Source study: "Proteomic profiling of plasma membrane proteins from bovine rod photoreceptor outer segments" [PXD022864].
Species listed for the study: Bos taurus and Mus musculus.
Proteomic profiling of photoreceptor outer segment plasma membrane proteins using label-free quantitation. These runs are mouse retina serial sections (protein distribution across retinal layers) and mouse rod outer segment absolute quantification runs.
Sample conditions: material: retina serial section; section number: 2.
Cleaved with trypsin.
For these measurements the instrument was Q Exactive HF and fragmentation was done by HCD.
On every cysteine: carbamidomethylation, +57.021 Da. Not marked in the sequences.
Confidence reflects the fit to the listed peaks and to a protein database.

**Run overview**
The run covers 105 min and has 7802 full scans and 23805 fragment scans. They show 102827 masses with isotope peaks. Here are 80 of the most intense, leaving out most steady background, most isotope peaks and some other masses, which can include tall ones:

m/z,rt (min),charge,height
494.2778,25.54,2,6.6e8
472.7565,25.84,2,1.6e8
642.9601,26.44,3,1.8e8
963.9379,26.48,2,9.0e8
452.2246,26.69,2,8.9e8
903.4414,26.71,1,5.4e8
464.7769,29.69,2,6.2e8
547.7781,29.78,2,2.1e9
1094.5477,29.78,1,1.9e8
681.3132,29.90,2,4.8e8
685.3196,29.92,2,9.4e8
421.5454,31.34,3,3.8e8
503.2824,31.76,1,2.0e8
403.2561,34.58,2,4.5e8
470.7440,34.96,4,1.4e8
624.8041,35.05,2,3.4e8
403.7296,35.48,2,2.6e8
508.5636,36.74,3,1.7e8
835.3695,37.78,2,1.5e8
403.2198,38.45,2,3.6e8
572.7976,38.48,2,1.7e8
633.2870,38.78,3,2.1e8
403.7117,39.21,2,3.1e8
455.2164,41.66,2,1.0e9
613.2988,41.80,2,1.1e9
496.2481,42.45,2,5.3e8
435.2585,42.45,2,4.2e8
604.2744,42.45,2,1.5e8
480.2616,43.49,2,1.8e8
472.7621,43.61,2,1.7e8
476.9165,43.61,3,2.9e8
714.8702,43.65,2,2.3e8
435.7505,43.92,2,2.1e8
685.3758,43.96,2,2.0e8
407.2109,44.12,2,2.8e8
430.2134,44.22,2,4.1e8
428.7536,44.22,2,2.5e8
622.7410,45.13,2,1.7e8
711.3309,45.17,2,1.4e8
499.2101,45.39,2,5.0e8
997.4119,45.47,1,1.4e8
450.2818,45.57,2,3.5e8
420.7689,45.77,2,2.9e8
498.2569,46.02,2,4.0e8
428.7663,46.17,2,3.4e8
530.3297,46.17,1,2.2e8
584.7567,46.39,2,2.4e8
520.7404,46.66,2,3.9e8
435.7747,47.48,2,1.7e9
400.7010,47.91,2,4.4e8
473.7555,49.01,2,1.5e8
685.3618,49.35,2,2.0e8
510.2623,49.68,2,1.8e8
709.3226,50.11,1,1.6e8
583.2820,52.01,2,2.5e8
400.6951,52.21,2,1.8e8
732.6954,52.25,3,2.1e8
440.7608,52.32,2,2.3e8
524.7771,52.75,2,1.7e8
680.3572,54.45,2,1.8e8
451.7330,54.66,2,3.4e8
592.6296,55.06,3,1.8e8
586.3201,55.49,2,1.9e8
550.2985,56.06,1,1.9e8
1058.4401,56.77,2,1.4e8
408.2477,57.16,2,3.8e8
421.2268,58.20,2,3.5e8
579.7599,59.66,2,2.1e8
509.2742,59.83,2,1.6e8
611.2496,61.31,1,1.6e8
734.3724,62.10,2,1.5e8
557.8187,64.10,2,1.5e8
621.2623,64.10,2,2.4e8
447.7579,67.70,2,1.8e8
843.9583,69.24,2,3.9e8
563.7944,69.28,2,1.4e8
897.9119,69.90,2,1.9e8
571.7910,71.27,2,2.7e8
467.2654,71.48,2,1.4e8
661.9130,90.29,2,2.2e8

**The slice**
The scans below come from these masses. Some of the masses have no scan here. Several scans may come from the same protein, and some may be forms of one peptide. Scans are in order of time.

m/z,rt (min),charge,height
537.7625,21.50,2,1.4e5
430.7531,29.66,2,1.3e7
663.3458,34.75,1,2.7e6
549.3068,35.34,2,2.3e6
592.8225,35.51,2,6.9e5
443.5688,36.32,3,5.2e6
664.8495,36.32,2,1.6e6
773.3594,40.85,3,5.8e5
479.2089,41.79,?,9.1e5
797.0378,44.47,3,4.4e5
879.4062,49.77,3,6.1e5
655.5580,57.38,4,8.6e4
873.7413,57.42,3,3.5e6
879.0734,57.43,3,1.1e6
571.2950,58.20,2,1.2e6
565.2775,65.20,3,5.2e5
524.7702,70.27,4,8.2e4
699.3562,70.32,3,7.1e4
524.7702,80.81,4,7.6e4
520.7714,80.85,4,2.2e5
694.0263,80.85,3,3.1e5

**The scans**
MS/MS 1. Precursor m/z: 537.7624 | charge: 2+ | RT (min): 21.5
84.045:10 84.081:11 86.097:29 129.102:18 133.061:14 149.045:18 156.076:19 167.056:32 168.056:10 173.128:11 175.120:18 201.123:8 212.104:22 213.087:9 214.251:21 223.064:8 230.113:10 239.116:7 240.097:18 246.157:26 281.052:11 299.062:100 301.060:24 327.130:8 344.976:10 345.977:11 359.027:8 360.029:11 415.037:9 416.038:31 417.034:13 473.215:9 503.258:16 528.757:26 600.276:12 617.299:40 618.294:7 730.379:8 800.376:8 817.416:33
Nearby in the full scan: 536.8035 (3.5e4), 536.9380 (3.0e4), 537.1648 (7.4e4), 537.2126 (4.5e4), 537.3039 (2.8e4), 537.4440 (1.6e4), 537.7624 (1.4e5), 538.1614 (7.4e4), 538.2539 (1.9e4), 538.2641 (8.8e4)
Assignments: 84.045 imm E-H2O; 86.097 imm L/I; 175.120 y1; 230.113 a2; 240.097 b2-H2O; 246.157 y2; 327.130 b3-H2O; 503.258 y4; 528.757 precursor-H2O²⁺; 600.276 y5-NH3; 617.299 y5; 730.379 y6; 817.416 y7
Candidate peptides:
1. QESLNQEAR - confident

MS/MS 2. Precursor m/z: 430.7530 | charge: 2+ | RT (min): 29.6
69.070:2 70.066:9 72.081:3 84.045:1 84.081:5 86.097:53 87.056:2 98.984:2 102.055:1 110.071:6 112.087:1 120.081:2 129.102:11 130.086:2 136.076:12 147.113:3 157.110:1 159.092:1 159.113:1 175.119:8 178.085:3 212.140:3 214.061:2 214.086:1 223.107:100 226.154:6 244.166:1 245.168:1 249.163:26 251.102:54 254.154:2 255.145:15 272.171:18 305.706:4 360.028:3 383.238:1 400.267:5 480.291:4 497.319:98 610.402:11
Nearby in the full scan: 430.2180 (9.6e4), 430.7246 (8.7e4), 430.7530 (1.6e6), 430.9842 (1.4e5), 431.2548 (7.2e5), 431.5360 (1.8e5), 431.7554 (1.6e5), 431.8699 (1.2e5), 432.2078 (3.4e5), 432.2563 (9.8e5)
Assignments: 70.066 imm P; 84.081 imm K-NH3; 86.097 imm L/I; 112.087 imm R-NH3; 136.076 imm Y; 157.110 y1-H2O; 175.119 y1; 223.107 a2; 226.154 internal PK; 249.163 y4²⁺; 251.102 b2; 255.145 y2-NH3; 272.171 y2; 305.706 y5²⁺; 383.238 y3-NH3; 400.267 y3; 480.291 y4-NH3; 497.319 y4; 610.402 y5
Candidate peptides:
1. SYIPKPR - confident

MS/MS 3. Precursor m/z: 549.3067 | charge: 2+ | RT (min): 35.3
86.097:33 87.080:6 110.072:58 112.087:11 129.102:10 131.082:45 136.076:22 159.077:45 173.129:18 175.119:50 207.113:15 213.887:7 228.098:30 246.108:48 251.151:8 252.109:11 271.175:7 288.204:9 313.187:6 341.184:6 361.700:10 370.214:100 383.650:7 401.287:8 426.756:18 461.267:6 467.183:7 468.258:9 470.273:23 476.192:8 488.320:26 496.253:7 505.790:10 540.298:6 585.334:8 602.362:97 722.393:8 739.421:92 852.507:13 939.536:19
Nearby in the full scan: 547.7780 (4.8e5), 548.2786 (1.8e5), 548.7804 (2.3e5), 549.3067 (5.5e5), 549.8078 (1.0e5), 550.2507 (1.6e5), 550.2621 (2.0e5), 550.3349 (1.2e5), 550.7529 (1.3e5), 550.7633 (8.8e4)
Assignments: 86.097 imm L/I; 110.072 imm H; 112.087 imm R-NH3; 131.082 a2; 159.077 b2; 175.119 y1; 228.098 b3-H2O; 246.108 b3; 251.151 internal LH; 252.109 internal HN; 271.175 y2-NH3; 288.204 y2; 341.184 b4-H2O; 361.700 y6-NH3²⁺; 370.214 y6²⁺; 401.287 y3; 426.756 y7²⁺; 461.267 y8-H2O²⁺; 468.258 a5; 470.273 y8²⁺; 488.320 y4; 496.253 b5; 505.790 y9²⁺; 540.298 precursor-H2O²⁺; 585.334 y5-NH3; 602.362 y5; 722.393 y6-NH3; 739.421 y6; 852.507 y7; 939.536 y8
Candidate peptides:
1. SASLHNSIIR - confident

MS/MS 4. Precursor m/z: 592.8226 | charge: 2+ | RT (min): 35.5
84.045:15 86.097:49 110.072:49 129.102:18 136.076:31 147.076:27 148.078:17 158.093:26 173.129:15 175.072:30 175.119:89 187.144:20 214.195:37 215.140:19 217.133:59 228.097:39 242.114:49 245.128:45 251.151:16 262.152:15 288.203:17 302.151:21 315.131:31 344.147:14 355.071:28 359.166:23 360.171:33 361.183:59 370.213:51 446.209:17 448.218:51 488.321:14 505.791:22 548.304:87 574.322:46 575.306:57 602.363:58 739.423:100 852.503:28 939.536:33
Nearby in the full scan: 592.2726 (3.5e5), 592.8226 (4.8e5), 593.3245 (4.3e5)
Compared with scan 3, this peptide measures about 87.03 Da heavier. Shared peaks include that scan's y2, y4, y5, y6, y6²⁺, y7, y8 and y9²⁺.
Assignments: 86.097 imm L/I; 110.072 imm H; 147.076 a2; 158.093 y1-NH3; 175.072 b2; 175.119 y1; 228.097 b3-H2O; 251.151 internal LH; 288.203 y2; 315.131 b4-H2O; 370.213 y6²⁺; 488.321 y4; 505.791 y9²⁺; 602.363 y5; 739.423 y6; 852.503 y7; 939.536 y8
Candidate peptides:
1. SSASLHNSIIR - confident

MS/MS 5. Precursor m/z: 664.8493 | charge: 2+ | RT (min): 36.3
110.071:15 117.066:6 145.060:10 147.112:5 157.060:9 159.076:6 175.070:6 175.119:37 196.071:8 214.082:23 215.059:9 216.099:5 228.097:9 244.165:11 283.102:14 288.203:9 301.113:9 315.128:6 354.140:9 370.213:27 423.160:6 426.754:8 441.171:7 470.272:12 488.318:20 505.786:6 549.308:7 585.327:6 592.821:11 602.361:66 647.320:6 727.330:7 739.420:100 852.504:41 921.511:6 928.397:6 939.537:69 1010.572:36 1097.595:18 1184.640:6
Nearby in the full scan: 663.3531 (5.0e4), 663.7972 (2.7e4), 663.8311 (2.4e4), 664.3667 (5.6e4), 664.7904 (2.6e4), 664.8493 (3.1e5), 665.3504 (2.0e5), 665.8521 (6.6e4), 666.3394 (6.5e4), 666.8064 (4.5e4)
Compared with scan 4, this peptide measures about 144.05 Da heavier. Shared peaks include scan 4's y2, y4, y5, y6, y6²⁺, y7, y8 and y9²⁺.
Assignments: 110.071 imm H; 117.066 a2; 145.060 b2; 157.060 internal SS-H2O; 159.076 internal SA; 175.070 internal SS; 175.119 y1; 214.082 b3-H2O; 288.203 y2; 301.113 b4-H2O; 370.213 y6²⁺; 426.754 y7²⁺; 470.272 y8²⁺; 488.318 y4; 505.786 y9²⁺; 549.308 y10²⁺; 592.821 y11²⁺; 602.361 y5; 727.330 b8; 739.420 y6; 852.504 y7; 939.537 y8; 1010.572 y9; 1097.595 y10; 1184.640 y11
Candidate peptides:
1. GSSSASLHNSIIR - confident

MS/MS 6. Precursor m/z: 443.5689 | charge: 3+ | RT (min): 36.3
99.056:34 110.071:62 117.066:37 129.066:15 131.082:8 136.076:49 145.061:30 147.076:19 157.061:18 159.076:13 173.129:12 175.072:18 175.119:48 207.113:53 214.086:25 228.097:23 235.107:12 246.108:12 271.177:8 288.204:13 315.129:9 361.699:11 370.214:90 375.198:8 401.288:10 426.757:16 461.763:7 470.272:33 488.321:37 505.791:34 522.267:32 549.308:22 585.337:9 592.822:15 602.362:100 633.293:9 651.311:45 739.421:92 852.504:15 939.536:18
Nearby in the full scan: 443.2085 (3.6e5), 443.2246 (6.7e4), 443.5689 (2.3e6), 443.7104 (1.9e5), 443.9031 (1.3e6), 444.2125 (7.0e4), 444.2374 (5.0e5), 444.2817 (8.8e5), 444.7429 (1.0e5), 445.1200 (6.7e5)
Same neutral mass as scan 5, at another charge and at about the same time. The peaks in common include scan 5's y6²⁺, y7, y7²⁺, y8, y8²⁺, y9²⁺, y10²⁺ and y11²⁺.
Assignments: 110.071 imm H; 117.066 a2; 131.082 internal SA-CO; 145.061 b2; 147.076 internal SS-CO; 157.061 internal SS-H2O; 159.076 internal SA; 175.072 internal SS; 175.119 y1; 228.097 internal SSA-H2O; 246.108 internal SSA; 271.177 y2-NH3; 288.204 y2; 361.699 y6-NH3²⁺; 370.214 y6²⁺; 401.288 y3; 426.757 y7²⁺; 461.763 y8-NH3²⁺; 470.272 y8²⁺; 488.321 y4; 505.791 y9²⁺; 549.308 y10²⁺; 585.337 y5-NH3; 592.822 y11²⁺; 602.362 y5; 739.421 y6; 852.504 y7; 939.536 y8
Candidate peptides:
1. GSSSASLHNSIIR - confident

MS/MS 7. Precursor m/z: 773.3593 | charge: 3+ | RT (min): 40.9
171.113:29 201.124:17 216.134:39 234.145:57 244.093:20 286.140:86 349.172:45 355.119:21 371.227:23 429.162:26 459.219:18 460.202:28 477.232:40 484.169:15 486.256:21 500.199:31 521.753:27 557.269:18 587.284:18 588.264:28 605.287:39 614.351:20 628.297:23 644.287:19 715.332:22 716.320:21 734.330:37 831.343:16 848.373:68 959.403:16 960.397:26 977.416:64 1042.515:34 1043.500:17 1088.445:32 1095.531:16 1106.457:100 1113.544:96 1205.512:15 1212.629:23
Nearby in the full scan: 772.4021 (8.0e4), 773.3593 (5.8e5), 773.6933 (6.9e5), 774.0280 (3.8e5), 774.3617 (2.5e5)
Assignments: 171.113 b2; 201.124 internal LS; 216.134 y2-H2O; 234.145 y2; 244.093 internal EN; 286.140 b3; 349.172 y3; 429.162 internal PSED; 459.219 y4-H2O; 460.202 y4-NH3; 477.232 y4; 486.256 b5; 500.199 internal PSEDA; 521.753 b10²⁺; 557.269 b11²⁺; 587.284 y5-H2O; 588.264 y5-NH3; 605.287 y5; 614.351 b6; 716.320 y6-H2O; 734.330 y6; 831.343 y7-NH3; 848.373 y7; 959.403 y8-H2O; 960.397 y8-NH3; 977.416 y8; 1042.515 b10; 1088.445 y9-H2O; 1095.531 b11-H2O; 1106.457 y9; 1113.544 b11
Candidate peptides:
1. LGDLSKPSEDAVEENEQQDSK - confident

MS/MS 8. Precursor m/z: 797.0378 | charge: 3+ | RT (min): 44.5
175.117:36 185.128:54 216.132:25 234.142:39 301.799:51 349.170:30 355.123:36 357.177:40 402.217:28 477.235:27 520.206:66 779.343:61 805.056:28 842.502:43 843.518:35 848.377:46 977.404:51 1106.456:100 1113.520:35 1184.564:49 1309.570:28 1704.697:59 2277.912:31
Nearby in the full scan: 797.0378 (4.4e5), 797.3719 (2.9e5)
Against scan 7, this peptide measures about 71.04 Da heavier. Shared peaks include that scan's y2, y3, y4, y7, y8 and y9. Moved by the same mass: that scan's b3 to 357.177 (b4 here), b11 to 1184.564 (b12 here).
Assignments: 185.128 b2; 216.132 y2-H2O; 234.142 y2; 349.170 y3; 357.177 b4; 477.235 y4; 848.377 y7; 977.404 y8; 1106.456 y9; 1113.520 b11; 1184.564 b12; 1704.697 y15
Candidate peptides:
1. ALGDLSKPSEDAVEENEQQDSK - confident

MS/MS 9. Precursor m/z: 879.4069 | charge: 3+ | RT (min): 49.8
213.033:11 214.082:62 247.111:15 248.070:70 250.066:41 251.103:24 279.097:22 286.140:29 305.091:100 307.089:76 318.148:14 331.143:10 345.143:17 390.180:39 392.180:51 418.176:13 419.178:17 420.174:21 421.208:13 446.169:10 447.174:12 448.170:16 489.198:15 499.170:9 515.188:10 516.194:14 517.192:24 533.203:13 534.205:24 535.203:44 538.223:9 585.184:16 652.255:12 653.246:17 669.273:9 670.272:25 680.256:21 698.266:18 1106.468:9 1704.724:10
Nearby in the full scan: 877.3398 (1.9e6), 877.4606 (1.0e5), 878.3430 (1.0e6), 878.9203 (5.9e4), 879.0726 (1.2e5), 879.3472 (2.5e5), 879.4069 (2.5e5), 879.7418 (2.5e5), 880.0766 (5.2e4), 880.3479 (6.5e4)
Assignments: 247.111 b2; 318.148 b3; 1106.468 y9; 1704.724 y15
Candidate peptides:
1. VM[+15.9949]ALGDLSKPSEDAVEENEQQDSK selected as M+1 - possible

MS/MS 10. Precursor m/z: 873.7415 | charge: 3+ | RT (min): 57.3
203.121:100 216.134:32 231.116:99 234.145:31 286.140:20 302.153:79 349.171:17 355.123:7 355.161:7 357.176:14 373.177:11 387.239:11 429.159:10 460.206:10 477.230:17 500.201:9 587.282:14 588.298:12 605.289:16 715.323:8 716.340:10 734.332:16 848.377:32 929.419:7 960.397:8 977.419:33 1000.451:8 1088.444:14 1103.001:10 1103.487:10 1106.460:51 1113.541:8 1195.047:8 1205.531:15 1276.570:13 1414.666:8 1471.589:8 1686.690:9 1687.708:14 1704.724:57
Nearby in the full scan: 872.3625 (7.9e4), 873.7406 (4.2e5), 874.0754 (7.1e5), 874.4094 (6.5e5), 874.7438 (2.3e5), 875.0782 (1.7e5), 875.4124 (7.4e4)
Relative to scan 8, this peptide measures about 230.11 Da heavier. Recurring here: scan 8's y2, y3, y4, y7, y8, y9 and y15. Shifted by that mass: scan 8's b4 to 587.282 (b6 here).
Assignments: 203.121 a2; 216.134 y2-H2O; 231.116 b2; 234.145 y2; 286.140 internal LGD; 302.153 b3; 349.171 y3; 357.176 internal ALGD; 429.159 internal PSED; 460.206 y4-NH3; 477.230 y4; 500.201 internal PSEDA; 587.282 b6; 605.289 y5; 734.332 y6; 848.377 y7; 960.397 y8-NH3; 977.419 y8; 1088.444 y9-H2O; 1103.001 y20²⁺; 1106.460 y9; 1195.047 y22²⁺; 1205.531 y10; 1276.570 y11; 1686.690 y15-H2O; 1687.708 y15-NH3; 1704.724 y15
Candidate peptides:
1. VMALGDLSKPSEDAVEENEQQDSK - confident

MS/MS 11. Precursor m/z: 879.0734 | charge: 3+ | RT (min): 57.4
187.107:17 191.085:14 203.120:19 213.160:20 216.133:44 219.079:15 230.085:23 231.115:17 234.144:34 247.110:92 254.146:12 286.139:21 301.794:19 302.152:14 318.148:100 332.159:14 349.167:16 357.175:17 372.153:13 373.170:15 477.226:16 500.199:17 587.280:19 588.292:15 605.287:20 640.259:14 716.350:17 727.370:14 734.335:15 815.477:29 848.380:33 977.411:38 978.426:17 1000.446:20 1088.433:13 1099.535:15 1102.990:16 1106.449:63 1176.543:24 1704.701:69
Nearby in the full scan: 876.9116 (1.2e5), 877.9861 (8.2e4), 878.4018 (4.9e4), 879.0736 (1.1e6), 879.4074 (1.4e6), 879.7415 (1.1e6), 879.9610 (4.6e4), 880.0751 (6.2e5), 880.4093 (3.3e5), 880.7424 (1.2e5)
Compared with scan 10, this peptide measures about 16.00 Da heavier. Recurring here: scan 10's y4, y5, y6, y7, y8, y9, y15 and y20²⁺. Moved by the same mass: that scan's b2 to 247.110, b3 to 318.148.
Assignments: 191.085 internal M[+15.9949]A-CO; 216.133 y2-H2O; 219.079 internal M[+15.9949]A; 234.144 y2; 247.110 b2; 286.139 internal LGD; 318.148 b3; 349.167 y3; 357.175 internal ALGD; 372.153 internal NEQ; 373.170 internal GDLS; 477.226 y4; 500.199 internal PSEDA; 587.280 y5-H2O; 605.287 y5; 716.350 b7; 734.335 y6; 848.380 y7; 977.411 y8; 1088.433 y9-H2O; 1102.990 y20²⁺; 1106.449 y9; 1704.701 y15
Candidate peptides:
1. VM[+15.9949]ALGDLSKPSEDAVEENEQQDSK - confident

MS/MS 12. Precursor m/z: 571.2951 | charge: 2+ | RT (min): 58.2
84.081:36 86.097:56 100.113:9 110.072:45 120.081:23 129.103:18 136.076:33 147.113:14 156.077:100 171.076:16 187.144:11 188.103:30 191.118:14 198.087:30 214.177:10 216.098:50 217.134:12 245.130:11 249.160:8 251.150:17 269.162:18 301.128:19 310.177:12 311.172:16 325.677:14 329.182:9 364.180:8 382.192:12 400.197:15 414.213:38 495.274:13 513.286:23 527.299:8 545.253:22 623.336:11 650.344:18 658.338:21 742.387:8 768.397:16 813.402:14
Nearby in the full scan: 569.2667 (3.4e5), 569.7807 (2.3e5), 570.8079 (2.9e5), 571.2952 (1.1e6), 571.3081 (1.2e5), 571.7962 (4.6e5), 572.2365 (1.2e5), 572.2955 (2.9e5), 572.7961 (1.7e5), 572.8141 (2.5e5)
Assignments: 86.097 imm L/I; 110.072 imm H; 136.076 imm Y; 156.077 y1; 188.103 a2; 198.087 b2-H2O; 216.098 b2; 245.130 internal LM; 251.150 y2-H2O; 269.162 y2; 301.128 internal YH; 311.172 b3-H2O; 325.677 y5²⁺; 329.182 b3; 382.192 y3-H2O; 400.197 y3; 414.213 internal IYH; 495.274 y4-H2O; 513.286 y4; 527.299 internal IYHL; 545.253 internal YHLM; 650.344 y5; 742.387 b6; 813.402 y6
Candidate peptides:
1. NTIYHLMLH - confident

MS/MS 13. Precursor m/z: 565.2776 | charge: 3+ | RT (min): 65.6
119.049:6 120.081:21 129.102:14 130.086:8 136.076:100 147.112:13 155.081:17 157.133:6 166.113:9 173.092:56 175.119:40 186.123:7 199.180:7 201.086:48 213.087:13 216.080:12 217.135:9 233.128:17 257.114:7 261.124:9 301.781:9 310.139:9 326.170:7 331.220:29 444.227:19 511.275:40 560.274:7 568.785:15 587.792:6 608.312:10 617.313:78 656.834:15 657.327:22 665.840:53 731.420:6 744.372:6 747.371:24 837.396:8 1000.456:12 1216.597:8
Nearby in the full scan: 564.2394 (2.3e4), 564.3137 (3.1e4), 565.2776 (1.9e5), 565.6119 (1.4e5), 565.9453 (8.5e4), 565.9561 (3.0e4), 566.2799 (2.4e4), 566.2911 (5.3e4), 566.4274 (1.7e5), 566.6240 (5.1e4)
Assignments: 120.081 imm F; 136.076 imm Y; 166.113 y2²⁺; 173.092 a2; 175.119 y1; 201.086 b2; 213.087 internal PD; 233.128 internal YP-CO; 261.124 internal YP; 310.139 internal PPD; 326.170 internal PDL; 331.220 y2; 444.227 y11³⁺; 511.275 y8²⁺; 560.274 y9-NH3²⁺; 568.785 y9²⁺; 608.312 y10-H2O²⁺; 617.313 y10²⁺; 656.834 y11-H2O²⁺; 657.327 y5-NH3; 665.840 y11²⁺; 747.371 y12²⁺; 1216.597 y10-NH3
Candidate peptides:
1. AEYPPDLFSVEDRR - confident

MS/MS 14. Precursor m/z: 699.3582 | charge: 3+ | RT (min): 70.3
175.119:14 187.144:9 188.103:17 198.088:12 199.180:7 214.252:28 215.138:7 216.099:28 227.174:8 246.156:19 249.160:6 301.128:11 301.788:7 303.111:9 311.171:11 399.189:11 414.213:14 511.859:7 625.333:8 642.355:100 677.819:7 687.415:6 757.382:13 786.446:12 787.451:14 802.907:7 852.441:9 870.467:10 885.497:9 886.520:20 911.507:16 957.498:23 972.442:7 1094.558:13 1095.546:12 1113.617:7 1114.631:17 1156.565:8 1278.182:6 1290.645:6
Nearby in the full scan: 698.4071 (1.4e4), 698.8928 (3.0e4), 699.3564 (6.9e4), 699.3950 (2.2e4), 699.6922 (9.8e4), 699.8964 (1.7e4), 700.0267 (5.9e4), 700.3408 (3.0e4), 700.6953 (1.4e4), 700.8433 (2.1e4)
Assignments: 175.119 y1; 187.144 internal TI-CO; 188.103 y3²⁺; 198.088 b2-H2O; 215.138 internal TI; 216.099 b2; 246.156 y2; 301.128 internal YH; 311.171 b3-H2O; 414.213 y4-H2O; 625.333 y6-NH3; 642.355 y6; 757.382 y7; 802.907 y14²⁺; 870.467 y8; 957.498 y9; 1094.558 y10
Candidate peptides:
1. NTIYHLM[+15.9949]LHSLDPLGEAR - probable
2. NTIYH[+15.9949]LMLHSLDPLGEAR - unlikely

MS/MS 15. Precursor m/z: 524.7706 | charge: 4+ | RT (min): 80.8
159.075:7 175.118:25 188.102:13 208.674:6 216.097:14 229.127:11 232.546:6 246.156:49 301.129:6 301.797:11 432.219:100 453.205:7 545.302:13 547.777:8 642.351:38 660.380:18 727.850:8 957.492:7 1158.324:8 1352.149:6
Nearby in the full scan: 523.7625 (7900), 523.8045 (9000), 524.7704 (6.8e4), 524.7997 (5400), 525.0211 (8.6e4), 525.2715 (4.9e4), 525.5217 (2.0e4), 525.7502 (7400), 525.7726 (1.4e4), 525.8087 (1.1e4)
Same neutral mass as scan 14, in a different charge state, but 11 min later. Recurring here: scan 14's b2, y1, y2, y3²⁺, y6 and y9.
Assignments: 175.118 y1; 188.102 y3²⁺; 216.097 b2; 229.127 y2-NH3; 246.156 y2; 301.129 internal YH; 432.219 y4; 453.205 internal HSLD; 545.302 y5; 547.777 y10²⁺; 642.351 y6; 727.850 b12²⁺; 957.492 y9
Candidate peptides:
1. NTIYHLM[+15.9949]LHSLDPLGEAR - probable
2. NTIYH[+15.9949]LMLHSLDPLGEAR - unlikely

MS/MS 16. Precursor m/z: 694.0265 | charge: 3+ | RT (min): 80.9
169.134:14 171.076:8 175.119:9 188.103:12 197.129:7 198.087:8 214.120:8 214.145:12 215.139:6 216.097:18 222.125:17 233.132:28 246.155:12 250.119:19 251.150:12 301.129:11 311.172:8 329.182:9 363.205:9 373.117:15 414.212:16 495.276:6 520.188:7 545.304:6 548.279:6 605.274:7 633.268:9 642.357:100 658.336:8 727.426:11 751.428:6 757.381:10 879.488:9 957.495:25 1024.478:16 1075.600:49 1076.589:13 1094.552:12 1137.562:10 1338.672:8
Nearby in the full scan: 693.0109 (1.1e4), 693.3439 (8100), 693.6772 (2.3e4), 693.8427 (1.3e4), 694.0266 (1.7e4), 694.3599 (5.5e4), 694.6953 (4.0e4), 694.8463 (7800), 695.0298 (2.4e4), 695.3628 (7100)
Relative to scan 14, this peptide measures about 16.00 Da lighter. Recurring here: that scan's b2, y1, y2, y3²⁺, y6, y7, y9 and y10.
Assignments: 175.119 y1; 188.103 y3²⁺; 197.129 internal TI-H2O; 198.087 b2-H2O; 215.139 internal TI; 216.097 b2; 246.155 y2; 251.150 internal HL; 301.129 internal YH; 311.172 b3-H2O; 329.182 b3; 414.212 y4-H2O; 495.276 internal HLML; 545.304 y5; 642.357 y6; 757.381 y7; 957.495 y9; 1094.552 y10; 1338.672 y12
Candidate peptides:
1. NTIYHLMLHSLDPLGEAR - confident

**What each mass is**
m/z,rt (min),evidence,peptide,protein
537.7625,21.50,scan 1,QESLNQEAR,Slc24a1
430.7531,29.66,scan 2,SYIPKPR,Slc24a1
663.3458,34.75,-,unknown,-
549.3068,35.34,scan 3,SASLHNSIIR,Slc24a1
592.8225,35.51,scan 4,SSASLHNSIIR,Slc24a1
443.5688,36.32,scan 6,GSSSASLHNSIIR,Slc24a1
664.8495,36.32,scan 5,GSSSASLHNSIIR,Slc24a1
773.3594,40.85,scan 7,LGDLSKPSEDAVEENEQQDSK,Slc24a1
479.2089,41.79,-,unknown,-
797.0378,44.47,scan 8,ALGDLSKPSEDAVEENEQQDSK,Slc24a1
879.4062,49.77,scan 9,VM[+15.9949]ALGDLSKPSEDAVEENEQQDSK selected as M+1 (uncertain),"Slc24a1, if the peptide is right"
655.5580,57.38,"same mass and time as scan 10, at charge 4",VMALGDLSKPSEDAVEENEQQDSK,Slc24a1
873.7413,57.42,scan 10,VMALGDLSKPSEDAVEENEQQDSK,Slc24a1
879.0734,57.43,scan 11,VM[+15.9949]ALGDLSKPSEDAVEENEQQDSK,Slc24a1
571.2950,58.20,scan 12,NTIYHLMLH,Slc24a1
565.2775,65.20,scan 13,AEYPPDLFSVEDRR,Slc24a1
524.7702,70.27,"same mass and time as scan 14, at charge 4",NTIYHLM[+15.9949]LHSLDPLGEAR (site uncertain),Slc24a1
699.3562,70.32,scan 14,NTIYHLM[+15.9949]LHSLDPLGEAR (site uncertain),Slc24a1
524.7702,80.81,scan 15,NTIYHLM[+15.9949]LHSLDPLGEAR (site uncertain),Slc24a1
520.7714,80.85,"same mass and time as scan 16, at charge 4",NTIYHLMLHSLDPLGEAR,Slc24a1
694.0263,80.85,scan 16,NTIYHLMLHSLDPLGEAR,Slc24a1

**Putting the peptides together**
- Scans 1, 2, 3, 4, 5, 6, 7, 8, 10, 11, 12, 13, 14, 15 and 16: 11 peptides of Sodium/potassium/calcium exchanger 1 (Slc24a1, Q91WD8). These scans cover residues 165-171, 405-418, 589-612, 623-653 and 659-667 of its 1130 residues. Scan 9 may belong here too.